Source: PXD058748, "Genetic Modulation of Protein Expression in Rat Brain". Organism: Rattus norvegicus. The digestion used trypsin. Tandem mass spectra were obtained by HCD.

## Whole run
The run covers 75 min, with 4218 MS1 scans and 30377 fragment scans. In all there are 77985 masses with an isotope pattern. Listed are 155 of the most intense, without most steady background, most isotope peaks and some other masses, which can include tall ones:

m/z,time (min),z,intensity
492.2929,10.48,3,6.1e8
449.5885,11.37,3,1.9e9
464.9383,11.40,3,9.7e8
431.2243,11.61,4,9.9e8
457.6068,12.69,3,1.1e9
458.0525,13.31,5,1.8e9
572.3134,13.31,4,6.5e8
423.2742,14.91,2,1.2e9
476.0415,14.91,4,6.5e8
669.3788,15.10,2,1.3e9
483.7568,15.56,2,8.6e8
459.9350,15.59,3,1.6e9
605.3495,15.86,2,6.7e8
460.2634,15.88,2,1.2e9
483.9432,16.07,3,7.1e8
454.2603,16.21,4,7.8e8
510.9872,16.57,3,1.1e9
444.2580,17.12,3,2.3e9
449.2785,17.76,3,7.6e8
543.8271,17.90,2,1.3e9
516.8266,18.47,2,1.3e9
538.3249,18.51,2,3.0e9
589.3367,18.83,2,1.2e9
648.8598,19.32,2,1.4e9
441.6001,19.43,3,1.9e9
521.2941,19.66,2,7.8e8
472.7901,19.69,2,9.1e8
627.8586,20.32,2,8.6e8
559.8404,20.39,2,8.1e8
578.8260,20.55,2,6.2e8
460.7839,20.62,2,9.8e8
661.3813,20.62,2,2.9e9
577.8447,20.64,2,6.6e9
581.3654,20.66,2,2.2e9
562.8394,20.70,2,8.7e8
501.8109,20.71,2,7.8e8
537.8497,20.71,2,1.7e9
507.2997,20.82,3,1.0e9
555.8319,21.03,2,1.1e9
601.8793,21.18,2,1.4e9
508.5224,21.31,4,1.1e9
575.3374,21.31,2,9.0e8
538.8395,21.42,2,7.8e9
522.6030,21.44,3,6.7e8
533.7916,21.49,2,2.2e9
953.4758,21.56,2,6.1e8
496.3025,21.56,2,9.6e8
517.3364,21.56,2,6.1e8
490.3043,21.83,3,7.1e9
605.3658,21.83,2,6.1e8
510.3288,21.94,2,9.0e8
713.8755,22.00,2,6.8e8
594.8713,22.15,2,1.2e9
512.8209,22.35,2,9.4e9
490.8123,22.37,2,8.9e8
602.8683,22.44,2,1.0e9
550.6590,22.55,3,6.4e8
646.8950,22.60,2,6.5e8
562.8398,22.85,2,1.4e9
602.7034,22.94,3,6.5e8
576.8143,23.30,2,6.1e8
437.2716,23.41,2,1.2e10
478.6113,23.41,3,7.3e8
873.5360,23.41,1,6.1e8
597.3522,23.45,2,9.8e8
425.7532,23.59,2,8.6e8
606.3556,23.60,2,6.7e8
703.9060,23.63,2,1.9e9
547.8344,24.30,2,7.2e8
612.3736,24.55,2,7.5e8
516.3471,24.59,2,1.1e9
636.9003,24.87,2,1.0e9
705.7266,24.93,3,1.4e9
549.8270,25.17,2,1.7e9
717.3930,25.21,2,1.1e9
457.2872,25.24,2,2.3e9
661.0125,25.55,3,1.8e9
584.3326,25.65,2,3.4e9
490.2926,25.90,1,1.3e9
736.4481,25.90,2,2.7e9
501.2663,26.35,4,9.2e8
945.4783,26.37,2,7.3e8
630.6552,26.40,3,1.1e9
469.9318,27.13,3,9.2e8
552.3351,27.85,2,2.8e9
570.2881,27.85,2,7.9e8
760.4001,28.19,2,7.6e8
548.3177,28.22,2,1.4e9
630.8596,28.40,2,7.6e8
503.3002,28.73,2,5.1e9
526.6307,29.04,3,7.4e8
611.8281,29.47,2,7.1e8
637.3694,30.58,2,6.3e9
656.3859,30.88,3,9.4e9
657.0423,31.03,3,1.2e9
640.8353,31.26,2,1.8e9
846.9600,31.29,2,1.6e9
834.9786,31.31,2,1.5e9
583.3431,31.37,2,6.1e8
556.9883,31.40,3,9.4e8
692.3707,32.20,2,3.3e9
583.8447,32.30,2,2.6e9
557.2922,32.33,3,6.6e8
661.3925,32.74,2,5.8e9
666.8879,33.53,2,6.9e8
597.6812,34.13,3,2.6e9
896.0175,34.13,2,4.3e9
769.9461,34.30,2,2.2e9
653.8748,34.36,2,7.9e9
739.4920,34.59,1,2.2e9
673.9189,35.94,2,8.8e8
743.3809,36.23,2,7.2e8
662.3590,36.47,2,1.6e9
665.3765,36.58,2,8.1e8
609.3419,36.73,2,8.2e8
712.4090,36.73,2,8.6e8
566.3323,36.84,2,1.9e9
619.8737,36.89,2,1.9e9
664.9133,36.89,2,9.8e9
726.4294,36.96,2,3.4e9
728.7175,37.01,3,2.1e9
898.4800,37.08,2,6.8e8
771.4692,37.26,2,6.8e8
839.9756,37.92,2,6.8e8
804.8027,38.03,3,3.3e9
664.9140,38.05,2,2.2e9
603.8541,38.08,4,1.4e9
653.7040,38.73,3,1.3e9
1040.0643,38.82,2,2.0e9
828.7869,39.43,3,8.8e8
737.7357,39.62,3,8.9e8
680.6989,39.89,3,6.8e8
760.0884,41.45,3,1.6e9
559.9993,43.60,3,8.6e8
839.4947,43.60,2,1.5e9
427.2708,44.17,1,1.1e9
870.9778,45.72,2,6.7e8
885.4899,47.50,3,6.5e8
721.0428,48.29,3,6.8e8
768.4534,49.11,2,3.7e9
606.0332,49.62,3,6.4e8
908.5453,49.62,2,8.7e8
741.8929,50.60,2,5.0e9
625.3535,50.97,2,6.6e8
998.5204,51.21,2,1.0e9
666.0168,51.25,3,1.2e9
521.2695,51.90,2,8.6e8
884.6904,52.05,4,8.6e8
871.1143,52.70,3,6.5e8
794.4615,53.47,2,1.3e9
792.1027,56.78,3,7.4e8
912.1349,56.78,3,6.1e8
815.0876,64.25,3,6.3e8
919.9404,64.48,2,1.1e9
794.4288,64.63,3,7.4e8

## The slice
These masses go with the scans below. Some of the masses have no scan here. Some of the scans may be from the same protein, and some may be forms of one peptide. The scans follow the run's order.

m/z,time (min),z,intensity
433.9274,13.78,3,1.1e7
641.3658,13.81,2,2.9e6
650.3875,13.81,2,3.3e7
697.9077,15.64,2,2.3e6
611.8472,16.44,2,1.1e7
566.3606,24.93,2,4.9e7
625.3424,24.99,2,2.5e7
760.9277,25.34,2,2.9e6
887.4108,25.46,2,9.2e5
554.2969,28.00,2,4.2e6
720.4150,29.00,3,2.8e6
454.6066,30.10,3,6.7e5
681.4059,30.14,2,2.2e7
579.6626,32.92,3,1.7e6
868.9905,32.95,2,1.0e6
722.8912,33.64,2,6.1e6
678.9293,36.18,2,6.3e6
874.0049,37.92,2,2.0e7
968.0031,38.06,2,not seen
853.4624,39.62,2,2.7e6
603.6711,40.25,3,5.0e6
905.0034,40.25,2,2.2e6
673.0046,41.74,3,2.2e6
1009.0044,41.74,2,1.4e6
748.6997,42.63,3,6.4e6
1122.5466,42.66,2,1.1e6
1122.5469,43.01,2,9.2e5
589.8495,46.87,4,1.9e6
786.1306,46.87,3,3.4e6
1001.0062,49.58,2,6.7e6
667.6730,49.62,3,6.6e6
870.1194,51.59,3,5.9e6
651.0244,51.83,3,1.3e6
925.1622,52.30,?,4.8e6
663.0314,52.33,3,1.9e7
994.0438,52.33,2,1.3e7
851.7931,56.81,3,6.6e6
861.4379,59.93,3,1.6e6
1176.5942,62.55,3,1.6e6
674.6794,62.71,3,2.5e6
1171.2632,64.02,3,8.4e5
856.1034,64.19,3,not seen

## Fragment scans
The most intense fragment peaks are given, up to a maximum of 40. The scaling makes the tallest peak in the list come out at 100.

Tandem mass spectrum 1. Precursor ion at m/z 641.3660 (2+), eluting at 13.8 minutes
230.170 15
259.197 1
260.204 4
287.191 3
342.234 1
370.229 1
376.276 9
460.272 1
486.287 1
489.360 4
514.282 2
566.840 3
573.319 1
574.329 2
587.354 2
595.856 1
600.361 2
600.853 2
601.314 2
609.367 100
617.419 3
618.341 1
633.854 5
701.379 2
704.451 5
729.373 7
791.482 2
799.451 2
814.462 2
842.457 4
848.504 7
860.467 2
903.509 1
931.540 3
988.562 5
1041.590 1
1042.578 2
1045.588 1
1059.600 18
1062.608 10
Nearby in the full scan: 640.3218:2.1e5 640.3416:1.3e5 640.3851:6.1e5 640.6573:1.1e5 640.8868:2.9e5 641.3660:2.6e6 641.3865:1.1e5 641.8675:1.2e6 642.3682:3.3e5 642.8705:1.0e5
Explained peaks: 376.276 (y1 +K[TMT6plex]), 489.360 (y2 +L), 617.419 (y3 +Q), 704.451 (y4 +S), 791.482 (y5 +S), 848.504 (y6 +G), 287.191 (b1 +[TMT6plex]-G), 931.540 (y7-CH4SO), 370.229 (b2-CH4SO), 514.282 (b4-CH4SO), 601.314 (b5-CH4SO), 729.373 (b6-CH4SO), 842.457 (b7-CH4SO), 259.197 (a1), 609.367 (parent-CH4SO^2+), 230.170 (whole tag)
Peptide: [TMT6plex]-GM[Oxidation]GSSQLK[TMT6plex]
Probability correct: 0.90
Close rivals: none
From: Copper chaperone for superoxide dismutase (Ccs, Q9JK72)

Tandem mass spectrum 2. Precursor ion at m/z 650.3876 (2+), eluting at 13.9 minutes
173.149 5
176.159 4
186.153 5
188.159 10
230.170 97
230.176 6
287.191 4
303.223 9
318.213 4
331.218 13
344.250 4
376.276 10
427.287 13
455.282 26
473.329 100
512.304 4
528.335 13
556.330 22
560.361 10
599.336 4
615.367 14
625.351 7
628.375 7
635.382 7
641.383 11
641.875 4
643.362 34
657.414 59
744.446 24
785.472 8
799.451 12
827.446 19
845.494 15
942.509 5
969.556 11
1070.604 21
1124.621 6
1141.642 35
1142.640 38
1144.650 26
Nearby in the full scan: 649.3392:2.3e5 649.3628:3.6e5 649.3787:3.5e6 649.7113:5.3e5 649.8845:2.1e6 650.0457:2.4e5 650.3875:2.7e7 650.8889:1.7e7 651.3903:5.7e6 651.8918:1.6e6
Explained peaks: 376.276 (y1 +K[TMT6plex]), 473.329 (y2 +P), 560.361 (y3 +S), 657.414 (y4 +P), 744.446 (y5 +S), 845.494 (y6 +T), 455.282 (b2 +[TMT6plex]-PQ), 556.330 (b3 +T), 643.362 (b4 +S), 827.446 (b6 +PS), 625.351 (b4-H2O), 427.287 (a2), 528.335 (a3), 615.367 (a4), 799.451 (a6), 641.383 (parent-H2O^2+), 641.875 (parent-NH3^2+), 230.170 (whole tag)
Peptide: [TMT6plex]-PQTSPSPK[TMT6plex]
Probability correct: 0.90
Close rivals: [TMT6plex]-TPSPSQPK[TMT6plex], 0.05

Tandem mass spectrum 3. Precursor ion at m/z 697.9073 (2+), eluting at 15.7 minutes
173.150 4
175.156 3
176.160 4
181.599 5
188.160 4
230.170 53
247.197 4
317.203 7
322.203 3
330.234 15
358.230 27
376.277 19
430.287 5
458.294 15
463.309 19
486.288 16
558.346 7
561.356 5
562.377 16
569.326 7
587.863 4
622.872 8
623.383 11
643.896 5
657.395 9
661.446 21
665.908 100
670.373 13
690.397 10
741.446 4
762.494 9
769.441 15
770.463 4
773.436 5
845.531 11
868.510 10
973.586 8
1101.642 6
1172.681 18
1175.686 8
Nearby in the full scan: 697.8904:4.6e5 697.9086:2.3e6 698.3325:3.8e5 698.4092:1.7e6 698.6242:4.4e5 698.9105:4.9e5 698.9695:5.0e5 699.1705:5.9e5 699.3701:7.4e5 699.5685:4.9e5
Explained peaks: 376.277 (y1 +K[TMT6plex]), 463.309 (y2 +S), 562.377 (y3 +V), 661.446 (y4 +V), 762.494 (y5 +T), 358.230 (b1 +[TMT6plex]-Q), 486.288 (b2 +Q), 845.531 (y6-CH4SO), 973.586 (y7-CH4SO), 569.326 (b3-CH4SO), 670.373 (b4-CH4SO), 769.441 (b5-CH4SO), 868.510 (b6-CH4SO), 330.234 (a1), 458.294 (a2), 665.908 (parent-CH4SO^2+), 230.170 (whole tag)
Peptide: [TMT6plex]-QQM[Oxidation]TVVSK[TMT6plex]
Probability correct: 0.99
Close rivals: none
From: Aminomethyltransferase (Amt, Q5XI85)

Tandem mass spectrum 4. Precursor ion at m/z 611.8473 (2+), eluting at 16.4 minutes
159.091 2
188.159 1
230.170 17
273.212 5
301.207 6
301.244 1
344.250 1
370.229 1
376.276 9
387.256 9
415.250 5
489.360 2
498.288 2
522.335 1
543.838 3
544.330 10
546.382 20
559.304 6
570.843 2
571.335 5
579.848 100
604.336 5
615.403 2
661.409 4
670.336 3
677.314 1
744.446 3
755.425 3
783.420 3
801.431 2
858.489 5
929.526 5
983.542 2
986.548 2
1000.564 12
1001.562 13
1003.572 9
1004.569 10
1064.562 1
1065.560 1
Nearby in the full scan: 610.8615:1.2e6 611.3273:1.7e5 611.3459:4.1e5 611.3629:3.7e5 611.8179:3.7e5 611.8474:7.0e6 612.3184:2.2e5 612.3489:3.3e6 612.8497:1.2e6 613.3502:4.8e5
Explained peaks: 376.276 (y1 +K[TMT6plex]), 489.360 (y2 +L), 546.382 (y3 +G), 661.409 (y4 +D), 301.207 (b1 +[TMT6plex]-A), 415.250 (b2 +N), 677.314 (b4 +M[Oxidation]D), 744.446 (y5-CH4SO), 858.489 (y6-CH4SO), 498.288 (b3-CH4SO), 670.336 (b5-CH4SO), 783.420 (b6-CH4SO), 273.212 (a1), 387.256 (a2), 579.848 (parent-CH4SO^2+), 230.170 (whole tag)
Peptide: [TMT6plex]-ANM[Oxidation]DGLK[TMT6plex]
Probability correct: 0.99
Close rivals: none
From: Signal recognition particle 14 kDa protein (Srp14, A0A8I5Y6U5)

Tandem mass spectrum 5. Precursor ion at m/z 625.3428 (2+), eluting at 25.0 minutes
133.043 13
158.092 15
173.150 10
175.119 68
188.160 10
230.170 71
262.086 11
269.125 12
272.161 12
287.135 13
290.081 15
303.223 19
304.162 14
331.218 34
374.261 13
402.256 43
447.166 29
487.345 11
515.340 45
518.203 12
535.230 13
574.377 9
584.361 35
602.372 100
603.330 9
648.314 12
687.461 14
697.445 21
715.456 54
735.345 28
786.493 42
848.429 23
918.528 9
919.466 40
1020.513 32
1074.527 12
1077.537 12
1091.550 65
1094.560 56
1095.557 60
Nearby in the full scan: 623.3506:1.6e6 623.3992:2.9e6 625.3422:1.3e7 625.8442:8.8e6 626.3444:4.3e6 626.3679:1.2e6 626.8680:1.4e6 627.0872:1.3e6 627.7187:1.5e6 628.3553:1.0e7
Explained peaks: 175.119 (y1 +R), 304.162 (y2 +E), 535.230 (y4 +AC[Carbamidomethyl]), 648.314 (y5 +L), 735.345 (y6 +S), 848.429 (y7 +L), 919.466 (y8 +A), 331.218 (b1 +[TMT6plex]-T), 402.256 (b2 +A), 515.340 (b3 +L), 602.372 (b4 +S), 715.456 (b5 +L), 786.493 (b6 +A), 158.092 (y1-NH3), 287.135 (y2-NH3), 447.166 (y3-NH3), 518.203 (y4-NH3), 584.361 (b4-H2O), 697.445 (b5-H2O), 303.223 (a1), 374.261 (a2), 487.345 (a3), 574.377 (a4), 687.461 (a5), 262.086 (int. C[Carbamidomethyl]E-CO), 272.161 (int. ALS), 290.081 (int. C[Carbamidomethyl]E), 133.043 (immonium C(cam)), 230.170 (whole tag)
Peptide: [TMT6plex]-TALSLAC[Carbamidomethyl]ER
Probability correct: 0.99
Close rivals: none
From: Ankyrin repeat domain 63 (Ankrd63, A0A8I6AAG2)

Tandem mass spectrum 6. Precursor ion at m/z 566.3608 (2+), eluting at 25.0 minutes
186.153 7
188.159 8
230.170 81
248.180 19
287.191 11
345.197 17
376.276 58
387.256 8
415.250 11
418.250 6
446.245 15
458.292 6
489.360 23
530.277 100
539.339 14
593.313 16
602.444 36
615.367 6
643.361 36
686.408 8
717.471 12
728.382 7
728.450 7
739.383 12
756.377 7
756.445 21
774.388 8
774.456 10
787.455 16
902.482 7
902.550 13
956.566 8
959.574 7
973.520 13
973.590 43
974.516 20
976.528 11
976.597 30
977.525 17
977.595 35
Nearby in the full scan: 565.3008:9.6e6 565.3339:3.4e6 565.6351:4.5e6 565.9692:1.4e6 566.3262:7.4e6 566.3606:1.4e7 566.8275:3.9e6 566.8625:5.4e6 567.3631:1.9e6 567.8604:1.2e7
Explained peaks: 376.276 (y1 +K[TMT6plex]), 489.360 (y2 +L), 602.444 (y3 +L), 717.471 (y4 +D), 287.191 (b1 +[TMT6plex]-G), 415.250 (b3 +GA), 530.277 (b4 +D), 643.361 (b5 +L), 756.445 (b6 +L), 387.256 (a3), 615.367 (a5), 728.450 (a6), 230.170 (whole tag)
Peptide: [TMT6plex]-GGADLLK[TMT6plex]
Probability correct: 0.98
Close rivals: none
From: Upstream binding protein 1 (Predicted), isoform CRA_b (Ubp1_predicted, A6I3M8)

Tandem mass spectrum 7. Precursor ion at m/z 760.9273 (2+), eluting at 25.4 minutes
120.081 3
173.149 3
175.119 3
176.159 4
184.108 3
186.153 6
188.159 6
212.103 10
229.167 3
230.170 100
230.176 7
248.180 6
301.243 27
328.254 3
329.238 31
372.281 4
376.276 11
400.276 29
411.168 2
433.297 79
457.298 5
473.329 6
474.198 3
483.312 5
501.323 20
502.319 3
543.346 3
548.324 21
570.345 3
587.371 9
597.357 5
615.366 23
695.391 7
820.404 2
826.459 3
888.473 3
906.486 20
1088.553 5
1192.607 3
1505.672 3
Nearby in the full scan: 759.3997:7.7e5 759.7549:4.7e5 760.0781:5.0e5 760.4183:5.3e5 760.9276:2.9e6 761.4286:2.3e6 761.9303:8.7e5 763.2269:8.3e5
Explained peaks: 376.276 (y1 +K[TMT6plex]), 433.297 (y2 +G), 548.324 (y3 +D), 695.391 (y4 +F), 906.486 (y6 +PN), 1192.607 (y9 +ATN), 329.238 (b1 +[TMT6plex]-V), 400.276 (b2 +A), 501.323 (b3 +T), 615.366 (b4 +N), 826.459 (b6 +PN), 1088.553 (b8 +FD), 888.473 (y6-H2O), 483.312 (b3-H2O), 597.357 (b4-H2O), 301.243 (a1), 372.281 (a2), 473.329 (a3), 587.371 (a4), 184.108 (int. NP-CO), 212.103 (int. NP), 474.198 (int. PNFD), 120.081 (immonium F), 230.170 (whole tag)
Peptide: [TMT6plex]-VATNPNFDGK[TMT6plex]
Probability correct: 0.99
Close rivals: none
From: Atlastin-1 (Atl1, Q6PST4)

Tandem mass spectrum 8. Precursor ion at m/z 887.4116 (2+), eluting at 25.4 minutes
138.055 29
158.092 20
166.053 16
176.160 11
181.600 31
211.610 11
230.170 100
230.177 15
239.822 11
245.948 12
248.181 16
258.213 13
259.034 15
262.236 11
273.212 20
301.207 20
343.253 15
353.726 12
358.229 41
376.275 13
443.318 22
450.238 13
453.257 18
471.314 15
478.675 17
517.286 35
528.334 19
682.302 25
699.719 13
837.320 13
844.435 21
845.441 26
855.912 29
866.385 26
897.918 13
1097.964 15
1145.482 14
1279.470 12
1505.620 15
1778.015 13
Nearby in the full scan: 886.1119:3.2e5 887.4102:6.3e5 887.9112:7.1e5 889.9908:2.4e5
Explained peaks: 682.302 (y6), 301.207 (b1 +[TMT6plex]-A), 358.229 (b2 +G), 471.314 (b3 +L), 528.334 (b4 +G), 844.435 (b8), 158.092 (y1-NH3), 866.385 (y8-CH4SO), 273.212 (a1), 443.318 (a3), 230.170 (whole tag)
Peptide: [TMT6plex]-AGLGSGGDM[Oxidation]TMSMTGR
Probability correct: 0.65
Close rivals: [TMT6plex]-AGLGSGGDMTMSM[Oxidation]TGR, 0.10; [TMT6plex]-AGLGSGGDMTM[Oxidation]SMTGR, 0.10
From: Coiled-coil domain containing 9 (Ccdc9, M0RA86)

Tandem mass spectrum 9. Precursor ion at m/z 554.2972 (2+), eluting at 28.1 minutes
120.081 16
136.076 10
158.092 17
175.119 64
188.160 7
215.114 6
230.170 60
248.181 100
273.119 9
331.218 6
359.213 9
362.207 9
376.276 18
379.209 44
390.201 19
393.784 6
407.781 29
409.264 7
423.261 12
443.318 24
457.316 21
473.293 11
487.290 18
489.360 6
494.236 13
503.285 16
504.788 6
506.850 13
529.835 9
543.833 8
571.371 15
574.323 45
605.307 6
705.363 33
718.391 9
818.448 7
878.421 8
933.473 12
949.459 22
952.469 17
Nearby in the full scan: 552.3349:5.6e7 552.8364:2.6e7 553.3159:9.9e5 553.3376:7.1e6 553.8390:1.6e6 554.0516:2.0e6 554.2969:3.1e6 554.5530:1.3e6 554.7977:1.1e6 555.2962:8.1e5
Explained peaks: 175.119 (y1 +R), 605.307 (y5), 718.391 (y6 +L), 390.201 (b1 +[TMT6plex]-C[Carbamidomethyl]), 503.285 (b2 +L), 574.323 (b3 +A), 705.363 (b4 +M), 818.448 (b5 +I), 933.473 (b6 +D), 158.092 (y1-NH3), 273.119 (y2-NH3), 362.207 (a1), 230.170 (whole tag)
Peptide: [TMT6plex]-C[Carbamidomethyl]LAMIDR
Probability correct: 0.99
Close rivals: none
From: Elongator complex protein 2 (Elp2, Q496Z0)

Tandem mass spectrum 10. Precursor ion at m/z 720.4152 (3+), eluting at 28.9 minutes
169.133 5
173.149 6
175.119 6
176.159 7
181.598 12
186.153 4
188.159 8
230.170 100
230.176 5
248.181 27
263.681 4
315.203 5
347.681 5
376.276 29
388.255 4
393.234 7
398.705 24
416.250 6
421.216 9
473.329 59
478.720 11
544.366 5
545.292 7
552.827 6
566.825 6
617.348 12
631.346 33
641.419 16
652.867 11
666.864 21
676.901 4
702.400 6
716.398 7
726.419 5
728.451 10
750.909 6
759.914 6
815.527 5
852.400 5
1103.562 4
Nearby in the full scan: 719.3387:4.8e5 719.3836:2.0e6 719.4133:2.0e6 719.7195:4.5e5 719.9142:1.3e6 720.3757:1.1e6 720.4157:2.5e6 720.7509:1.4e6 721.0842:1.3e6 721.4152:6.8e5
Explained peaks: 376.276 (y1 +K[TMT6plex]), 473.329 (y2 +P), 544.366 (y3 +A), 641.419 (y4 +P), 728.451 (y5 +S), 416.250 (b1 +[TMT6plex]-W), 545.292 (b2 +E), 566.825 (b5^2+ +TK[TMT6plex]E), 631.346 (b6^2+ +E), 666.864 (b7^2+ +A), 716.398 (b8^2+ +V), 759.914 (b9^2+ +S), 750.909 (b9-H2O^2+), 388.255 (a1), 230.170 (whole tag)
Peptide: [TMT6plex]-WETK[TMT6plex]EEAVSPAPK[TMT6plex]
Probability correct: 0.99
Close rivals: none
From: Coiled-coil domain containing 9 (Ccdc9, M0RA86)

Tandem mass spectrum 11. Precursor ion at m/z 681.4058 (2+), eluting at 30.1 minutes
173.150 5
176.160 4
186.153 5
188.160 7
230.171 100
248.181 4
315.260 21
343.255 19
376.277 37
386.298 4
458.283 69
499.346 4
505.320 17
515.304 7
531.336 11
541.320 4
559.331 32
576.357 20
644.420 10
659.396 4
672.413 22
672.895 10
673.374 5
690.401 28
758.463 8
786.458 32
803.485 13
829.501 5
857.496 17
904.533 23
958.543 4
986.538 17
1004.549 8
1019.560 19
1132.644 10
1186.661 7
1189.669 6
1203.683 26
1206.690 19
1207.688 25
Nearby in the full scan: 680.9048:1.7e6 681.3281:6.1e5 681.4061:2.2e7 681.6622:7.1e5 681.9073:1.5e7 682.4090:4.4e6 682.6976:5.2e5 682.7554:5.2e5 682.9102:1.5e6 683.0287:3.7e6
Explained peaks: 376.277 (y1 +K[TMT6plex]), 505.320 (y2 +E), 576.357 (y3 +A), 690.401 (y4 +N), 803.485 (y5 +L), 904.533 (y6 +T), 1019.560 (y7 +D), 343.255 (b1 +[TMT6plex]-L), 458.283 (b2 +D), 559.331 (b3 +T), 672.413 (b4 +L), 786.458 (b5 +N), 857.496 (b6 +A), 986.538 (b7 +E), 673.374 (y4-NH3), 541.320 (b3-H2O), 315.260 (a1), 531.336 (a3), 644.420 (a4), 758.463 (a5), 829.501 (a6), 958.543 (a7), 672.895 (parent-NH3^2+), 230.171 (whole tag)
Peptide: [TMT6plex]-LDTLNAEK[TMT6plex]
Probability correct: 0.99
Close rivals: none
From: Huntingtin-interacting protein 1-related protein (Hip1r, Q99PW9)

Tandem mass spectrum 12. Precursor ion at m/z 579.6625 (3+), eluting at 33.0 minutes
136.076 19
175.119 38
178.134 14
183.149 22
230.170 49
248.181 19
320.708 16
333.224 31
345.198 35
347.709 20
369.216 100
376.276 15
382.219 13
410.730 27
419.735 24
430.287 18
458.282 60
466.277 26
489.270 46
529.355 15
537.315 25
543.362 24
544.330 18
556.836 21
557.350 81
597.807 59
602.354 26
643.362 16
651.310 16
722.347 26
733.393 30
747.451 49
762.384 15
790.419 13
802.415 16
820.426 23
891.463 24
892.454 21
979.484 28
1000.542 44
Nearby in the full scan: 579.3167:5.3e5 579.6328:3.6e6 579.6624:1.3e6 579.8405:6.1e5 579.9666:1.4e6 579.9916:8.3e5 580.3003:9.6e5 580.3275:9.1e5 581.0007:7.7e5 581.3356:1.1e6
Explained peaks: 175.119 (y1 +R), 466.277 (y4 +PPP), 537.315 (y5 +A), 747.451 (y7 +PI), 733.393 (b5), 820.426 (b6 +S), 891.463 (b7 +A), 802.415 (b6-H2O), 230.170 (whole tag)
Peptide: [TMT6plex]-TSSLDSAVPIAPPPR
Probability correct: 0.99
Close rivals: none
From: E3 ubiquitin-protein ligase SH3RF1 (Sh3rf1, Q71F54)

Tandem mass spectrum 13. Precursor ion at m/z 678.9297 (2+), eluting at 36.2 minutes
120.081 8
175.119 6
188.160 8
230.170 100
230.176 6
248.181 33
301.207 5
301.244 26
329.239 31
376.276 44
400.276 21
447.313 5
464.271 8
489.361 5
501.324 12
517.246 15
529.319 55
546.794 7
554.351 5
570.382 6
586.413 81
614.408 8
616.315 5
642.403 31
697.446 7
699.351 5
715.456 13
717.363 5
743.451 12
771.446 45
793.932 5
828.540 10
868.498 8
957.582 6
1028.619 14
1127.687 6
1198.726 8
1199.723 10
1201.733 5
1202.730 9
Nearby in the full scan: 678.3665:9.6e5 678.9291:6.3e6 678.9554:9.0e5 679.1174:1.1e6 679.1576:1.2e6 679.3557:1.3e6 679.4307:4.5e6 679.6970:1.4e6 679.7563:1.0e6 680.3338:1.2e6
Explained peaks: 376.276 (y1 +K[TMT6plex]), 489.361 (y2 +L), 586.413 (y3 +P), 715.456 (y4 +E), 828.540 (y5 +L), 957.582 (y6 +E), 1028.619 (y7 +A), 329.239 (b1 +[TMT6plex]-V), 400.276 (b2 +A), 529.319 (b3 +E), 642.403 (b4 +L), 771.446 (b5 +E), 868.498 (b6 +P), 697.446 (y4-H2O), 301.244 (a1), 501.324 (a3), 614.408 (a4), 743.451 (a5), 230.170 (whole tag)
Peptide: [TMT6plex]-VAELEPLK[TMT6plex]
Probability correct: 0.99
Close rivals: none
From: Calcium-binding and coiled-coil domain-containing protein 1 (Calcoco1, Q66HR5)

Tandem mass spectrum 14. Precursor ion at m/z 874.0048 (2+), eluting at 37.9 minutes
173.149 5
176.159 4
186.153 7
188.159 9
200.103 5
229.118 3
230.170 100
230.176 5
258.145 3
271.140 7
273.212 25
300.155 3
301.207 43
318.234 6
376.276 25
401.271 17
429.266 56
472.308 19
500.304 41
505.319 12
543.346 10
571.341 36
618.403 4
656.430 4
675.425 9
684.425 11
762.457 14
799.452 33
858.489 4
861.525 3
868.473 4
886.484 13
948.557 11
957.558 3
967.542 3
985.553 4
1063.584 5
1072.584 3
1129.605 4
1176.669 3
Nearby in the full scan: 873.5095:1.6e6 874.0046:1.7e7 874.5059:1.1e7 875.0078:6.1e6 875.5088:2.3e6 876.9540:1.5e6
Explained peaks: 376.276 (y1 +K[TMT6plex]), 505.319 (y2 +E), 618.403 (y3 +L), 675.425 (y4 +G), 762.457 (y5 +S), 861.525 (y6 +V), 948.557 (y7 +S), 1063.584 (y8 +D), 1176.669 (y9 +L), 301.207 (b1 +[TMT6plex]-A), 429.266 (b2 +Q), 500.304 (b3 +A), 571.341 (b4 +A), 684.425 (b5 +L), 799.452 (b6 +D), 886.484 (b7 +S), 985.553 (b8 +V), 1072.584 (b9 +S), 1129.605 (b10 +G), 868.473 (b7-H2O), 967.542 (b8-H2O), 273.212 (a1), 401.271 (a2), 472.308 (a3), 543.346 (a4), 656.430 (a5), 858.489 (a7), 957.558 (a8), 200.103 (int. QA), 229.118 (int. LD), 258.145 (int. SGL), 271.140 (int. QAA), 300.155 (int. ALD), 230.170 (whole tag)
Peptide: [TMT6plex]-AQAALDSVSGLEK[TMT6plex]
Probability correct: 0.99
Close rivals: none
From: Huntingtin-interacting protein 1-related protein (Hip1r, Q99PW9)

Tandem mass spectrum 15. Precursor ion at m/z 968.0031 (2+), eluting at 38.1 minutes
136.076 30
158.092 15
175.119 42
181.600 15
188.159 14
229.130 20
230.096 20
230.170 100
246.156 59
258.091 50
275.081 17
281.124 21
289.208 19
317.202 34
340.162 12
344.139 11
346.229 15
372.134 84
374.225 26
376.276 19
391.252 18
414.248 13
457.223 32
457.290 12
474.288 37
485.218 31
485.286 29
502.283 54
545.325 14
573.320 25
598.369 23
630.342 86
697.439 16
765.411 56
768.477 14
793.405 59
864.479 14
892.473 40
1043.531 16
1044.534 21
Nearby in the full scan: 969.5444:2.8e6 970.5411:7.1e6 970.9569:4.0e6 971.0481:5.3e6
Explained peaks: 175.119 (y1 +R), 246.156 (y2 +A), 1043.531 (y9), 317.202 (b1 +[TMT6plex]-S), 374.225 (b2 +G), 502.283 (b3 +Q), 573.320 (b4 +A), 630.342 (b5 +G), 793.405 (b6 +Y), 892.473 (b7 +V), 158.092 (y1-NH3), 229.130 (y2-NH3), 289.208 (a1), 346.229 (a2), 474.288 (a3), 545.325 (a4), 765.411 (a6), 864.479 (a7), 230.096 (int. PC[Carbamidomethyl]-CO), 258.091 (int. PC[Carbamidomethyl]), 275.081 (int. C[Carbamidomethyl]N), 372.134 (int. PC[Carbamidomethyl]N), 485.218 (int. PC[Carbamidomethyl]NI), 136.076 (immonium Y), 230.170 (whole tag)
Peptide: [TMT6plex]-SGQAGYVPC[Carbamidomethyl]NILAEAR
Probability correct: 0.99
Close rivals: none
From: Epidermal growth factor receptor kinase substrate 8-like protein 2 (Eps8l2_predicted, A6HXU8)

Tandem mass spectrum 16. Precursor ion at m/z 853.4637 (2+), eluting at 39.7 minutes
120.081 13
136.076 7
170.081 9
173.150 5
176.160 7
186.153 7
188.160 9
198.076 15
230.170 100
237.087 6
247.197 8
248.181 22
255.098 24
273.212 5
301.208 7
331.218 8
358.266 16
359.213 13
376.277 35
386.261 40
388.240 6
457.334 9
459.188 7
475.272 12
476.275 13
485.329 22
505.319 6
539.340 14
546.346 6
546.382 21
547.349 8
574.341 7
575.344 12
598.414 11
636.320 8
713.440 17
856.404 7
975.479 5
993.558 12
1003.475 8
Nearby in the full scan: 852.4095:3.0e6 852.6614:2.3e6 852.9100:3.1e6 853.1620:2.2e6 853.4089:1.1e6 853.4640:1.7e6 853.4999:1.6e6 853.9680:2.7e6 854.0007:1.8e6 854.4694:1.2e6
Explained peaks: 376.277 (y1 +K[TMT6plex]), 505.319 (y2 +E), 359.213 (b1 +[TMT6plex]-E), 636.320 (b3 +YN), 856.404 (b5 +YG), 1003.475 (b6 +F), 358.266 (y1-H2O), 331.218 (a1), 975.479 (a6), 120.081 (immonium F), 136.076 (immonium Y), 230.170 (whole tag)
Peptide: [TMT6plex]-EYNYGFVVEK[TMT6plex]
Probability correct: 0.99
Close rivals: none
From: Multivesicular body subunit 12A (Mvb12a, Q6P777)

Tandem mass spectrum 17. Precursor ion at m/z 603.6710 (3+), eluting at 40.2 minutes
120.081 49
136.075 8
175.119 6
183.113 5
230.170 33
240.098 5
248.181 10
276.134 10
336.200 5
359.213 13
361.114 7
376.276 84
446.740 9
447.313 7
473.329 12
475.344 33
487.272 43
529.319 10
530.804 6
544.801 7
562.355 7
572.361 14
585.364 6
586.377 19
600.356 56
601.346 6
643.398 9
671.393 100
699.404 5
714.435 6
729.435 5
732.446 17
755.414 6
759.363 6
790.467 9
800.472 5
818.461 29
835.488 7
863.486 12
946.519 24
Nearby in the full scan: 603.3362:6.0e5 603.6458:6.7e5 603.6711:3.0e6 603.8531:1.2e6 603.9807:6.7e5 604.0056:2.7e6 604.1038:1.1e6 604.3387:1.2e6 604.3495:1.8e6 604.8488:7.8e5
Explained peaks: 376.276 (y1 +K[TMT6plex]), 475.344 (y2 +V), 732.446 (y4 +EQ), 863.486 (y5 +M), 359.213 (b1 +[TMT6plex]-E), 487.272 (b2 +Q), 600.356 (b3 +L), 671.393 (b4 +A), 818.461 (b5 +F), 946.519 (b6 +Q), 586.377 (y3-NH3), 714.435 (y4-H2O), 572.361 (a3), 643.398 (a4), 790.467 (a5), 276.134 (int. FQ), 120.081 (immonium F), 230.170 (whole tag)
Peptide: [TMT6plex]-EQLAFQMEQVK[TMT6plex]
Probability correct: 0.99
Close rivals: none
From: Huntingtin-interacting protein 1-related protein (Hip1r, Q99PW9)

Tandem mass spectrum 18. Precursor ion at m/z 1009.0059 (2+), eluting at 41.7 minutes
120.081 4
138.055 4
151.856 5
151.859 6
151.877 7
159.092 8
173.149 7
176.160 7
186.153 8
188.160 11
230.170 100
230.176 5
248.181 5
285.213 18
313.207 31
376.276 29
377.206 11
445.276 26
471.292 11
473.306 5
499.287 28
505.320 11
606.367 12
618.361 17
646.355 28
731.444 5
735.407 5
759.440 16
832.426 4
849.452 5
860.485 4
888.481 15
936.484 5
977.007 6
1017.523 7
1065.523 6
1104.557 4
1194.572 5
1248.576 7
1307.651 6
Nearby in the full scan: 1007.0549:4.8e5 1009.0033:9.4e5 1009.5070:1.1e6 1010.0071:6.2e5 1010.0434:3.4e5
Explained peaks: 376.276 (y1 +K[TMT6plex]), 505.320 (y2 +E), 606.367 (y3 +T), 735.407 (y4 +E), 849.452 (y5 +N), 936.484 (y6 +S), 1065.523 (y7 +E), 1194.572 (y8 +E), 1307.651 (y9 +L), 377.206 (b1 +[TMT6plex]-M[Oxidation]), 832.426 (y5-NH3), 499.287 (b2-CH4SO), 646.355 (b3-CH4SO), 759.440 (b4-CH4SO), 888.481 (b5-CH4SO), 1017.523 (b6-CH4SO), 1104.557 (b7-CH4SO), 977.007 (parent-CH4SO^2+), 120.081 (immonium F), 159.092 (immonium W), 230.170 (whole tag)
Peptide: [TMT6plex]-M[Oxidation]WFLEESNETEK[TMT6plex]
Probability correct: 0.99
Close rivals: none
From: Vacuolar protein sorting 13 homolog A (Vps13a, A0A8I5ZVN0)

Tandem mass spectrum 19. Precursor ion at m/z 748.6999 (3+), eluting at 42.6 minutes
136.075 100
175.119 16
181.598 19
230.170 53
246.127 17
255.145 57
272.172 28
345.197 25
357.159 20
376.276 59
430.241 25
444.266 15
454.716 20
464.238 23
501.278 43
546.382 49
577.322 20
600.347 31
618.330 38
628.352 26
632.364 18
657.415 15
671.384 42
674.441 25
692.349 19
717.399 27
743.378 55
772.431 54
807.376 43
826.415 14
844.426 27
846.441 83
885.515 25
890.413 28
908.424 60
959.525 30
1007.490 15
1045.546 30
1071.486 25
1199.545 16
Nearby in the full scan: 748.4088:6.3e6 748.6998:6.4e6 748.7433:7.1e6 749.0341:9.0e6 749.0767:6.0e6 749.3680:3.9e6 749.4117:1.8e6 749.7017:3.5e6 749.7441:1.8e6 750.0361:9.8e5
Explained peaks: 175.119 (y1 +R), 272.172 (y2 +P), 430.241 (y4 +GT), 501.278 (y5 +A), 600.347 (y6 +V), 671.384 (y7 +A), 772.431 (y8 +T), 885.515 (y9 +L), 1045.546 (y10 +C[Carbamidomethyl]), 464.238 (b2 +[TMT6plex]-SM[Oxidation]), 577.322 (b3 +I), 692.349 (b4 +D), 807.376 (b5 +D), 908.424 (b6 +T), 1071.486 (b7 +Y), 1199.545 (b8 +Q), 255.145 (y2-NH3), 628.352 (b4-CH4SO), 743.378 (b5-CH4SO), 844.426 (b6-CH4SO), 890.413 (b6-H2O), 1007.490 (b7-CH4SO), 136.075 (immonium Y), 230.170 (whole tag)
Peptide: [TMT6plex]-SM[Oxidation]IDDTYQC[Carbamidomethyl]LTAVAGTPR
Probability correct: 0.99
Close rivals: none
From: Neurochondrin (Ncdn, O35095)

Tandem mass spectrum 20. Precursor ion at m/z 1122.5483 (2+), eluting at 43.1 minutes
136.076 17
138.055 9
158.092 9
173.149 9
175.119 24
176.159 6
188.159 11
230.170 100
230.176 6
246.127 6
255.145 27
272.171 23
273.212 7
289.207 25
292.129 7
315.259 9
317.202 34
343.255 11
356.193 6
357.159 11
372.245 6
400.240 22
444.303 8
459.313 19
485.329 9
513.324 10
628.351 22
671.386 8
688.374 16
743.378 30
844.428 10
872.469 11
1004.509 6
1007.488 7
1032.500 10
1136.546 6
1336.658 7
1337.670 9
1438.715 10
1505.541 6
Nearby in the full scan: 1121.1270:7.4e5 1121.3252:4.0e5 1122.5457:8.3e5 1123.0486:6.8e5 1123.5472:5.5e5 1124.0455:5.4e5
The same neutral mass as scan 19, at another charge and at about the same time. The peaks in common include scan 19's y1, y2 and y7.
Explained peaks: 175.119 (y1 +R), 272.171 (y2 +P), 671.386 (y7), 1336.658 (y12), 317.202 (b1 +[TMT6plex]-S), 158.092 (y1-NH3), 255.145 (y2-NH3), 356.193 (y3-NH3), 400.240 (b2-CH4SO), 513.324 (b3-CH4SO), 628.351 (b4-CH4SO), 743.378 (b5-CH4SO), 844.428 (b6-CH4SO), 1007.488 (b7-CH4SO), 289.207 (a1), 136.076 (immonium Y), 230.170 (whole tag), 1337.670 (y12 M+1)
Peptide: [TMT6plex]-SM[Oxidation]IDDTYQC[Carbamidomethyl]LTAVAGTPR
Probability correct: 0.90
Close rivals: none
From: Neurochondrin (Ncdn, O35095)

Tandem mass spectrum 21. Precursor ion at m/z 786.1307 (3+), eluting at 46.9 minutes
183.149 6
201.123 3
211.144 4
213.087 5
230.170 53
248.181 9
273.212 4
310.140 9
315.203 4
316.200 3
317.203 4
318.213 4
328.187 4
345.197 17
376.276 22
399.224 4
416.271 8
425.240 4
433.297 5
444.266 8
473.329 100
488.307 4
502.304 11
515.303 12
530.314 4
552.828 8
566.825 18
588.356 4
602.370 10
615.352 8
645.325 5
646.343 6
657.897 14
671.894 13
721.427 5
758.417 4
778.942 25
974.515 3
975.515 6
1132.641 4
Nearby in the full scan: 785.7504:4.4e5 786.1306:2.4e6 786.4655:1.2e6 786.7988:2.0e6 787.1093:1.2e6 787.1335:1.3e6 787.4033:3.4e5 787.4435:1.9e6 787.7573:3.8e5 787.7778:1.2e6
Explained peaks: 376.276 (y1 +K[TMT6plex]), 473.329 (y2 +P), 588.356 (y3 +D), 345.197 (b1 +[TMT6plex]-D), 444.266 (b2 +V), 515.303 (b3 +A), 646.343 (b4 +M), 502.304 (b5^2+ +K[TMT6plex]), 1132.641 (b6 +E), 566.825 (b6^2+), 615.352 (b7^2+ +P), 671.894 (b8^2+ +L), 721.427 (b9^2+ +V), 778.942 (b10^2+ +D), 317.203 (a1), 416.271 (a2), 183.149 (int. PL-CO), 211.144 (int. PL), 213.087 (int. DP), 328.187 (int. LVD), 425.240 (int. PLVD), 230.170 (whole tag)
Peptide: [TMT6plex]-DVAMK[TMT6plex]EPLVDIVDPK[TMT6plex]
Probability correct: 0.99
Close rivals: none
From: Protein arginine methyltransferase 8 (Prmt8, A0ABK0M8P3)

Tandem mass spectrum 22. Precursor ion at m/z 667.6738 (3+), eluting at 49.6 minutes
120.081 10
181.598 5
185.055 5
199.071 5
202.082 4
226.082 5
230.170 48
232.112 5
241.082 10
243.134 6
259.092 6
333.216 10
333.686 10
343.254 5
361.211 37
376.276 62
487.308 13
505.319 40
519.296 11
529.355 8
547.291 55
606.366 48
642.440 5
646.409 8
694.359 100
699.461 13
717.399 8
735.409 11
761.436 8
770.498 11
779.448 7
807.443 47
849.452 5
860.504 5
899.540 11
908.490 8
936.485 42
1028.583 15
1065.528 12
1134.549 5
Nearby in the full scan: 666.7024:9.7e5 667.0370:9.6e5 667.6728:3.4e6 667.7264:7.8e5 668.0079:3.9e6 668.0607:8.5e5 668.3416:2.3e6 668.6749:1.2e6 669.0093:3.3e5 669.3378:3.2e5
Against scan 18, the neutral mass is about 16.00 Da lighter. Recurring here: that scan's y1, y2, y3, y4 and y5. Shifted by that mass: scan 18's b1 to 361.211.
Explained peaks: 376.276 (y1 +K[TMT6plex]), 505.319 (y2 +E), 606.366 (y3 +T), 735.409 (y4 +E), 849.452 (y5 +N), 361.211 (b1 +[TMT6plex]-M), 547.291 (b2 +W), 694.359 (b3 +F), 807.443 (b4 +L), 936.485 (b5 +E), 1065.528 (b6 +E), 487.308 (y2-H2O), 717.399 (y4-H2O), 1134.549 (b7-H2O), 333.216 (a1), 519.296 (a2), 779.448 (a4), 908.490 (a5), 202.082 (int. SN), 241.082 (int. EE-H2O), 243.134 (int. LE), 259.092 (int. EE), 120.081 (immonium F), 230.170 (whole tag)
Peptide: [TMT6plex]-MWFLEESNETEK[TMT6plex]
Probability correct: 0.99
Close rivals: none
From: Vacuolar protein sorting 13 homolog A (Vps13a, A0A8I5ZVN0)

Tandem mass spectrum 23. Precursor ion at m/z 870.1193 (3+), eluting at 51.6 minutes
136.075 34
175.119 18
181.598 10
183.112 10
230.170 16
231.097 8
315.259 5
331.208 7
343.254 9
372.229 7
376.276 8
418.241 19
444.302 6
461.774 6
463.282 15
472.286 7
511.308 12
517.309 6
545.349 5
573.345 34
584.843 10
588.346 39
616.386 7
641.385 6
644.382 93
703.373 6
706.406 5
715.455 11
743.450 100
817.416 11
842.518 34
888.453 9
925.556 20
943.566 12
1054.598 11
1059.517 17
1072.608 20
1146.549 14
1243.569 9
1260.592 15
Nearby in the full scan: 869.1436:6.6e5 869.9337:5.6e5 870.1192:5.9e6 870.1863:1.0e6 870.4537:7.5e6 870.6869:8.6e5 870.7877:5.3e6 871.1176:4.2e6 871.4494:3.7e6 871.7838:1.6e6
Explained peaks: 175.119 (y1 +R), 331.208 (y3 +GV), 418.241 (y4 +S), 517.309 (y5 +V), 588.346 (y6 +A), 703.373 (y7 +D), 817.416 (y8 +N), 888.453 (y9 +A), 1059.517 (y11 +GN), 1146.549 (y12 +S), 1260.592 (y13 +N), 343.254 (b1 +[TMT6plex]-L), 444.302 (b2 +T), 573.345 (b3 +E), 644.382 (b4 +A), 743.450 (b5 +V), 842.518 (b6 +V), 943.566 (b7 +T), 1072.608 (b8 +E), 1243.569 (y13-NH3), 925.556 (b7-H2O), 1054.598 (b8-H2O), 315.259 (a1), 545.349 (a3), 616.386 (a4), 715.455 (a5), 231.097 (int. TE), 136.075 (immonium Y), 230.170 (whole tag)
Peptide: [TMT6plex]-LTEAVVTEYLNSGNANDAVSGVR
Probability correct: 0.99
Close rivals: none
From: Eukaryotic translation initiation factor 4 gamma 2 (Eif4g2, A0ABZ3NNC4)

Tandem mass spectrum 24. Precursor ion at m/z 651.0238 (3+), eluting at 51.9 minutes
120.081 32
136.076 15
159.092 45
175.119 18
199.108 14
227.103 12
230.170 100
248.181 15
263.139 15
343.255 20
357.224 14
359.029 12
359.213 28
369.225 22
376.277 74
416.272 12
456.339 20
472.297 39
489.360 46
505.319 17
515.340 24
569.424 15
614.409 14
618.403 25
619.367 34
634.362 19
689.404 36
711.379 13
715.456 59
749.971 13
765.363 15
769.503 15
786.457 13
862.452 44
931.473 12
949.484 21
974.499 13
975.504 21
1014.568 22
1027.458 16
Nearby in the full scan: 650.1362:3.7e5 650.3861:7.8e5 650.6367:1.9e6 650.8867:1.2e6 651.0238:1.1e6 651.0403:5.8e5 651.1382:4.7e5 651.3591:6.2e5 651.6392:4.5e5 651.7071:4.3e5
Explained peaks: 376.277 (y1 +K[TMT6plex]), 489.360 (y2 +L), 618.403 (y3 +E), 715.456 (y4 +P), 359.213 (b1 +[TMT6plex]-E), 472.297 (b2 +L), 619.367 (b3 +F), 862.452 (b5 +QD), 949.484 (b6 +S), 931.473 (b6-H2O), 199.108 (int. TP), 227.103 (int. PE), 120.081 (immonium F), 159.092 (immonium W), 230.170 (whole tag)
Peptide: [TMT6plex]-ELFQDSWTPELK[TMT6plex]
Probability correct: 0.99
Close rivals: none
From: LisH domain-containing protein ARMC9 (Armc9, A1A5P5)

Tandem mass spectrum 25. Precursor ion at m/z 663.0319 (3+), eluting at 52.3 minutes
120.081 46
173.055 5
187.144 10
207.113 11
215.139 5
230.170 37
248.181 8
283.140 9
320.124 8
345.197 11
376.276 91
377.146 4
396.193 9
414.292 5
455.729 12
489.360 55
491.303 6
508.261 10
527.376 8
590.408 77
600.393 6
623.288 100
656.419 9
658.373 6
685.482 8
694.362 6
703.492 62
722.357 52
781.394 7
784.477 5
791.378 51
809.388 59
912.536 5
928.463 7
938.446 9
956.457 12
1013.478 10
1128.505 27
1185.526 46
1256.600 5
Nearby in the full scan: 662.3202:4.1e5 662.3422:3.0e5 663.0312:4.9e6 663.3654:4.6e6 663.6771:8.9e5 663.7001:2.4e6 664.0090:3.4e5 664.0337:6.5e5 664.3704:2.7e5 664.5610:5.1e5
Explained peaks: 376.276 (y1 +K[TMT6plex]), 489.360 (y2 +I), 590.408 (y3 +T), 703.492 (y4 +L), 345.197 (b1 +[TMT6plex]-D), 508.261 (b2 +Y), 623.288 (b3 +D), 722.357 (b4 +V), 809.388 (b5 +S), 956.457 (b6 +F), 1013.478 (b7 +G), 1128.505 (b8 +D), 1185.526 (b9 +G), 685.482 (y4-H2O), 791.378 (b5-H2O), 938.446 (b6-H2O), 694.362 (a4), 781.394 (a5), 928.463 (a6), 173.055 (int. GD), 187.144 (int. LT-CO), 215.139 (int. LT), 320.124 (int. FGD), 377.146 (int. FGDG), 120.081 (immonium F), 230.170 (whole tag)
Peptide: [TMT6plex]-DYDVSFGDGVLTIK[TMT6plex]
Probability correct: 0.99
Close rivals: none
From: Frataxin, mitochondrial (Fxn, D3ZYW7)

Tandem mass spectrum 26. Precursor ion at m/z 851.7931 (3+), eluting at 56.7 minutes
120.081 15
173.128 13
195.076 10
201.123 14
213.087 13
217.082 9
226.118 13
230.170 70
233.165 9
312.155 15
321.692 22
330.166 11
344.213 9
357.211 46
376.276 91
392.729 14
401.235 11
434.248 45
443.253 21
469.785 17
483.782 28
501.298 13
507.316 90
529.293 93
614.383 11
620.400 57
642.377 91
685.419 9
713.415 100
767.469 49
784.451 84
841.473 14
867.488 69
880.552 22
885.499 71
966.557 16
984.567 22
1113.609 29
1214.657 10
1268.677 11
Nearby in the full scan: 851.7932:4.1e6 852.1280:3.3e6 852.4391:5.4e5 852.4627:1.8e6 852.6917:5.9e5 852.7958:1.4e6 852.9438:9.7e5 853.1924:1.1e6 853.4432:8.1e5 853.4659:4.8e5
Explained peaks: 376.276 (y1 +K[TMT6plex]), 507.316 (y2 +M), 620.400 (y3 +L), 767.469 (y4 +F), 880.552 (y5 +L), 1268.677 (y9), 344.213 (b1 +[TMT6plex]-N), 401.235 (b2 +G), 529.293 (b3 +Q), 642.377 (b4 +L), 713.415 (b5 +A), 784.451 (b6 +A), 885.499 (b7 +T), 984.567 (b8 +V), 1113.609 (b9 +E), 1214.657 (b10 +T), 867.488 (b7-H2O), 966.557 (b8-H2O), 501.298 (a3), 614.383 (a4), 685.419 (a5), 173.128 (int. TV-CO), 201.123 (int. TV), 217.082 (int. SE), 312.155 (int. TVE-H2O), 330.166 (int. TVE), 357.211 (int. LAAT), 120.081 (immonium F), 230.170 (whole tag)
Peptide: [TMT6plex]-NGQLAATVETAGDSELFLMK[TMT6plex]
Probability correct: 0.99
Close rivals: none
From: Fascin (Fscn1, P85845)

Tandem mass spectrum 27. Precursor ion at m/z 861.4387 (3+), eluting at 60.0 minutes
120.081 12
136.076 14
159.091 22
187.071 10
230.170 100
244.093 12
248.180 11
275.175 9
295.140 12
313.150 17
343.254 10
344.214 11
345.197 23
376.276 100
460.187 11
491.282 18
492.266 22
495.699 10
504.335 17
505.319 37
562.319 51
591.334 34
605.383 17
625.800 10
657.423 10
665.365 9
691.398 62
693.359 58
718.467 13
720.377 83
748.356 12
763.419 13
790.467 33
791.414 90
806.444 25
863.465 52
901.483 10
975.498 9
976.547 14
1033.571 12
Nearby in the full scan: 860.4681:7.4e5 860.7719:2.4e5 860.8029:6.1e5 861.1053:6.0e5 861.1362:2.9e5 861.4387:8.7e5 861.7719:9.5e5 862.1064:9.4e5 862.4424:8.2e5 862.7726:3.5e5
Explained peaks: 376.276 (y1 +K[TMT6plex]), 505.319 (y2 +E), 691.398 (y3 +W), 790.467 (y4 +V), 976.547 (y5 +W), 345.197 (b1 +[TMT6plex]-D), 492.266 (b2 +F), 591.334 (b3 +V), 720.377 (b4 +E), 791.414 (b5 +A), 975.498 (b7 +PS), 763.419 (a5), 244.093 (int. EN), 295.140 (int. PSQ-H2O), 313.150 (int. PSQ), 460.187 (int. PSQM[Oxidation]), 120.081 (immonium F), 159.091 (immonium W), 230.170 (whole tag)
Peptide: [TMT6plex]-DFVEAPSQM[Oxidation]LENWVWEK[TMT6plex]
Probability correct: 0.99
Close rivals: none
From: Thimet oligopeptidase (Thop1, P24155)

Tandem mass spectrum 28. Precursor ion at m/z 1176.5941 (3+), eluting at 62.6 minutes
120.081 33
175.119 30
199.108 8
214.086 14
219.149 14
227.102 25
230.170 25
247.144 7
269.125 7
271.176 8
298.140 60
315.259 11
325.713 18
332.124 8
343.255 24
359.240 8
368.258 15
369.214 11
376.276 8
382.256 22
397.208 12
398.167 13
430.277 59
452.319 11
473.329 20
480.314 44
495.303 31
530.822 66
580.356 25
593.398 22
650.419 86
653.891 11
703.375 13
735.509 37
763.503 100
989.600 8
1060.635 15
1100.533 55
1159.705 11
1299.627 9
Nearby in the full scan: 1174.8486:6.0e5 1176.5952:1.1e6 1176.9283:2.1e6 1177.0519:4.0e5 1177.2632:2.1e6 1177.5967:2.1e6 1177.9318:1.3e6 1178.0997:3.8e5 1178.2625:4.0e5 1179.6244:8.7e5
Explained peaks: 175.119 (y1 +R), 359.240 (y3 +AL), 430.277 (y4 +A), 703.375 (y7 +SAD), 1100.533 (y11), 1299.627 (y13 +AQ), 343.255 (b1 +[TMT6plex]-L), 480.314 (b2 +H), 593.398 (b3 +L), 650.419 (b4 +G), 325.713 (b4^2+), 763.503 (b5 +I), 382.256 (b5^2+), 989.600 (b7 +PE), 495.303 (b7^2+), 1060.635 (b8 +A), 530.822 (b8^2+), 1159.705 (b9 +V), 580.356 (b9^2+), 653.891 (b10^2+ +F), 271.176 (y2-NH3), 315.259 (a1), 452.319 (a2), 735.509 (a5), 199.108 (int. PE-CO), 219.149 (int. VF-CO), 227.102 (int. PE), 247.144 (int. VF), 269.125 (int. PGN), 298.140 (int. PEA), 397.208 (int. GIPE), 398.167 (int. PGNE), 120.081 (immonium F), 230.170 (whole tag)
Peptide: [TMT6plex]-LHLGIPEAVFVEDVDAFM[Oxidation]AQPGNESADAALR
Probability correct: 0.99
Close rivals: none
From: Prefoldin subunit 3 (Vbp1, A6KU95)

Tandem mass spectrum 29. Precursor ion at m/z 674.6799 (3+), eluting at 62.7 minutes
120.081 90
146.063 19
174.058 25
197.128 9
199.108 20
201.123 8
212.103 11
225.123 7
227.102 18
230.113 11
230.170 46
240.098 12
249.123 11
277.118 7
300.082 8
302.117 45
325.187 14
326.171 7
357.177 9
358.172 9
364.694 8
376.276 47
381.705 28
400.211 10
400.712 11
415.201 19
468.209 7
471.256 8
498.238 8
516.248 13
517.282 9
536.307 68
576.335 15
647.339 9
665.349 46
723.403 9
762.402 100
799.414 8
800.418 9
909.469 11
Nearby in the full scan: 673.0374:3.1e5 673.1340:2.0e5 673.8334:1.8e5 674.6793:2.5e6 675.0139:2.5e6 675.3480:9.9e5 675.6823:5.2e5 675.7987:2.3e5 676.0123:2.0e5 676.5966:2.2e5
Explained peaks: 376.276 (y1 +K[TMT6plex]), 536.307 (y2 +C[Carbamidomethyl]), 665.349 (y3 +E), 762.402 (y4 +P), 381.705 (y4^2+), 909.469 (y5 +F), 174.058 (b1 +[Acetyl]-M), 302.117 (b2 +Q), 415.201 (b3 +L), 516.248 (b4 +T), 647.339 (y3-H2O), 498.238 (b4-H2O), 146.063 (a1), 199.108 (int. PE-CO), 212.103 (int. TQ-H2O), 227.102 (int. PE), 230.113 (int. TQ), 357.177 (int. QLD), 358.172 (int. TQQ), 471.256 (int. QLTQ), 120.081 (immonium F), 230.170 (whole tag)
Peptide: [Acetyl]-MQLTQQLDLFPEC[Carbamidomethyl]K[TMT6plex]
Probability correct: 0.99
Close rivals: none
From: Tp53rk binding protein (Tprkb, M0RBP8)

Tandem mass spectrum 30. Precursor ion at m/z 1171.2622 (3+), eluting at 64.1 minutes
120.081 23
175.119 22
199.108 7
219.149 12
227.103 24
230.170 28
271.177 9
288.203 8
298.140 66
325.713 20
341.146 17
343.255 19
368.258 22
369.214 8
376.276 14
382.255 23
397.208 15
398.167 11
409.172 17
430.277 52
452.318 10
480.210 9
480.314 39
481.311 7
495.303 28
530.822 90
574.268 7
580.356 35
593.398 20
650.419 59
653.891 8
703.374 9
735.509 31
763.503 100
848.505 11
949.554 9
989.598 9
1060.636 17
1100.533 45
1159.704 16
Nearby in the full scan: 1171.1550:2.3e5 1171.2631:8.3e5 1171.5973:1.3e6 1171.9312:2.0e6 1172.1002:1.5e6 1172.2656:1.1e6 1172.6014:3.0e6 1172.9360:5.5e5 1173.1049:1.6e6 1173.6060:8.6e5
Relative to scan 28, this peptide measures about 16.00 Da lighter. The peaks in common include scan 28's b8^2+, b9, b9^2+, b10^2+, y1, y4, y7 and y11.
Explained peaks: 175.119 (y1 +R), 288.203 (y2 +L), 430.277 (y4 +AA), 703.374 (y7 +SAD), 1100.533 (y11), 343.255 (b1 +[TMT6plex]-L), 480.314 (b2 +H), 593.398 (b3 +L), 650.419 (b4 +G), 325.713 (b4^2+), 763.503 (b5 +I), 382.255 (b5^2+), 989.598 (b7 +PE), 495.303 (b7^2+), 1060.636 (b8 +A), 530.822 (b8^2+), 1159.704 (b9 +V), 580.356 (b9^2+), 653.891 (b10^2+ +F), 271.177 (y2-NH3), 452.318 (a2), 735.509 (a5), 199.108 (int. PE-CO), 227.103 (int. PE), 298.140 (int. PEA), 397.208 (int. GIPE), 398.167 (int. PGNE), 120.081 (immonium F), 230.170 (whole tag)
Peptide: [TMT6plex]-LHLGIPEAVFVEDVDAFMAQPGNESADAALR
Probability correct: 0.90
Close rivals: none
From: Prefoldin subunit 3 (Vbp1, A6KU95)

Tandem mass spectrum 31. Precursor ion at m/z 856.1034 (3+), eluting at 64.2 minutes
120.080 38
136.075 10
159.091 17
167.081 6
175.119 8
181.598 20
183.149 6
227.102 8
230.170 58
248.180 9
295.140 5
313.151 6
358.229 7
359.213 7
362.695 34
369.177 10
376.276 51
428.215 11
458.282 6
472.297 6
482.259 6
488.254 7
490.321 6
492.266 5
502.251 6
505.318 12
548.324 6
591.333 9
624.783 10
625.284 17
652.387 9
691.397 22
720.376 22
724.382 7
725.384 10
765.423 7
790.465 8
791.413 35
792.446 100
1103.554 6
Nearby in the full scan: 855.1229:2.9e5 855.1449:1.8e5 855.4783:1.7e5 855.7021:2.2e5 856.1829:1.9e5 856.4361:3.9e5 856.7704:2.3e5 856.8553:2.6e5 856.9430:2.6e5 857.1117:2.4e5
Compared with scan 27, this peptide measures about 16.01 Da lighter. Shared peaks include that scan's b2, b3, b4, b5, y1, y2, y3 and y4.
Explained peaks: 376.276 (y1 +K[TMT6plex]), 505.318 (y2 +E), 691.397 (y3 +W), 790.465 (y4 +V), 492.266 (b2 +[TMT6plex]-DF), 591.333 (b3 +V), 720.376 (b4 +E), 791.413 (b5 +A), 1103.554 (b8 +PSQ), 295.140 (int. PSQ-H2O), 313.151 (int. PSQ), 120.080 (immonium F), 159.091 (immonium W), 230.170 (whole tag)
Peptide: [TMT6plex]-DFVEAPSQMLENWVWEK[TMT6plex]
Probability correct: 0.99
Close rivals: none
From: Thimet oligopeptidase (Thop1, P24155)

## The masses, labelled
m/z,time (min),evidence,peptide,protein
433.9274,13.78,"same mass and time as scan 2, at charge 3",[TMT6plex]-PQTSPSPK[TMT6plex],-
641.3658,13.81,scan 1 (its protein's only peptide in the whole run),[TMT6plex]-GM[Oxidation]GSSQLK[TMT6plex],Ccs (rests on one peptide)
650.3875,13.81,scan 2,[TMT6plex]-PQTSPSPK[TMT6plex],-
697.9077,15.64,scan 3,[TMT6plex]-QQM[Oxidation]TVVSK[TMT6plex],Amt
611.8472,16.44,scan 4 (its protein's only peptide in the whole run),[TMT6plex]-ANM[Oxidation]DGLK[TMT6plex],Srp14 (rests on one peptide)
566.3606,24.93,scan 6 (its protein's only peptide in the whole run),[TMT6plex]-GGADLLK[TMT6plex],"Upstream binding protein 1 (Predicted), isoform CRA_b (A6I3M8) (rests on one peptide)"
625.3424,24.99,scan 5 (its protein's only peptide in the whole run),[TMT6plex]-TALSLAC[Carbamidomethyl]ER,Ankrd63 (rests on one peptide)
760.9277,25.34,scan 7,[TMT6plex]-VATNPNFDGK[TMT6plex],Atl1
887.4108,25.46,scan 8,[TMT6plex]-AGLGSGGDM[Oxidation]TMSMTGR (site uncertain),Ccdc9
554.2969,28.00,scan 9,[TMT6plex]-C[Carbamidomethyl]LAMIDR,Elp2
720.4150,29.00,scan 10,[TMT6plex]-WETK[TMT6plex]EEAVSPAPK[TMT6plex],Ccdc9
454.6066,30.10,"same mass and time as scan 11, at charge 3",[TMT6plex]-LDTLNAEK[TMT6plex],Hip1r
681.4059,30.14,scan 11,[TMT6plex]-LDTLNAEK[TMT6plex],Hip1r
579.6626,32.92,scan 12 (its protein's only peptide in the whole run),[TMT6plex]-TSSLDSAVPIAPPPR,Sh3rf1 (rests on one peptide)
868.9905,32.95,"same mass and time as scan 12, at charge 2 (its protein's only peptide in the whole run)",[TMT6plex]-TSSLDSAVPIAPPPR,Sh3rf1 (rests on one peptide)
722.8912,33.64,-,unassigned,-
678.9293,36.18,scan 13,[TMT6plex]-VAELEPLK[TMT6plex],Calcoco1
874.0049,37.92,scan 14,[TMT6plex]-AQAALDSVSGLEK[TMT6plex],Hip1r
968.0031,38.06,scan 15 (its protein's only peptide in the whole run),[TMT6plex]-SGQAGYVPC[Carbamidomethyl]NILAEAR,Epidermal growth factor receptor kinase substrate 8-like protein 2 (A6HXU8) (rests on one peptide)
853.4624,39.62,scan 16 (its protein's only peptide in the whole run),[TMT6plex]-EYNYGFVVEK[TMT6plex],Mvb12a (rests on one peptide)
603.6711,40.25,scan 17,[TMT6plex]-EQLAFQMEQVK[TMT6plex],Hip1r
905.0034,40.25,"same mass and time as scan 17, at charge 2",[TMT6plex]-EQLAFQMEQVK[TMT6plex],Hip1r
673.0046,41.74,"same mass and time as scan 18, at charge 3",[TMT6plex]-M[Oxidation]WFLEESNETEK[TMT6plex],Vps13a
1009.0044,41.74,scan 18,[TMT6plex]-M[Oxidation]WFLEESNETEK[TMT6plex],Vps13a
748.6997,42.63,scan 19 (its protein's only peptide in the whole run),[TMT6plex]-SM[Oxidation]IDDTYQC[Carbamidomethyl]LTAVAGTPR,Ncdn (rests on one peptide)
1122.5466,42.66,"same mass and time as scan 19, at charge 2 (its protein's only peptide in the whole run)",[TMT6plex]-SM[Oxidation]IDDTYQC[Carbamidomethyl]LTAVAGTPR,Ncdn (rests on one peptide)
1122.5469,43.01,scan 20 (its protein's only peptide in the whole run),[TMT6plex]-SM[Oxidation]IDDTYQC[Carbamidomethyl]LTAVAGTPR,Ncdn (rests on one peptide)
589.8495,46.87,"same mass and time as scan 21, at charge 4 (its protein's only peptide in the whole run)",[TMT6plex]-DVAMK[TMT6plex]EPLVDIVDPK[TMT6plex],Prmt8 (rests on one peptide)
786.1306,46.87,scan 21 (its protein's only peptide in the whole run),[TMT6plex]-DVAMK[TMT6plex]EPLVDIVDPK[TMT6plex],Prmt8 (rests on one peptide)
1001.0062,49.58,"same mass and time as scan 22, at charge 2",[TMT6plex]-MWFLEESNETEK[TMT6plex],Vps13a
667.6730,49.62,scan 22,[TMT6plex]-MWFLEESNETEK[TMT6plex],Vps13a
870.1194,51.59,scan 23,[TMT6plex]-LTEAVVTEYLNSGNANDAVSGVR,Eif4g2
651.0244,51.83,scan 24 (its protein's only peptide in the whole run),[TMT6plex]-ELFQDSWTPELK[TMT6plex],Armc9 (rests on one peptide)
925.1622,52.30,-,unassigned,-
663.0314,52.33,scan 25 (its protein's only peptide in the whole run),[TMT6plex]-DYDVSFGDGVLTIK[TMT6plex],Fxn (rests on one peptide)
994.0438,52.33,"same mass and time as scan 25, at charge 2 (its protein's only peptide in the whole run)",[TMT6plex]-DYDVSFGDGVLTIK[TMT6plex],Fxn (rests on one peptide)
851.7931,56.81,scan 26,[TMT6plex]-NGQLAATVETAGDSELFLMK[TMT6plex],Fscn1
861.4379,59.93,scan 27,[TMT6plex]-DFVEAPSQM[Oxidation]LENWVWEK[TMT6plex],Thop1
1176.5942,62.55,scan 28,[TMT6plex]-LHLGIPEAVFVEDVDAFM[Oxidation]AQPGNESADAALR,Vbp1
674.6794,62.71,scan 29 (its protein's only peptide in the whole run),[Acetyl]-MQLTQQLDLFPEC[Carbamidomethyl]K[TMT6plex],Tprkb (rests on one peptide)
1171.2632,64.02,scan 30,[TMT6plex]-LHLGIPEAVFVEDVDAFMAQPGNESADAALR,Vbp1
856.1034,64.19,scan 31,[TMT6plex]-DFVEAPSQMLENWVWEK[TMT6plex],Thop1

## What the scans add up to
- Scans 8 and 10: 2 peptides of Coiled-coil domain containing 9 (Ccdc9, M0RA86). These scans cover residues 230-245 and 354-366 of its 595 residues.
- Scans 11, 14 and 17: 3 peptides of Huntingtin-interacting protein 1-related protein (Hip1r, Q99PW9). These scans cover residues 502-512, 561-568 and 672-684 of its 1079 residues.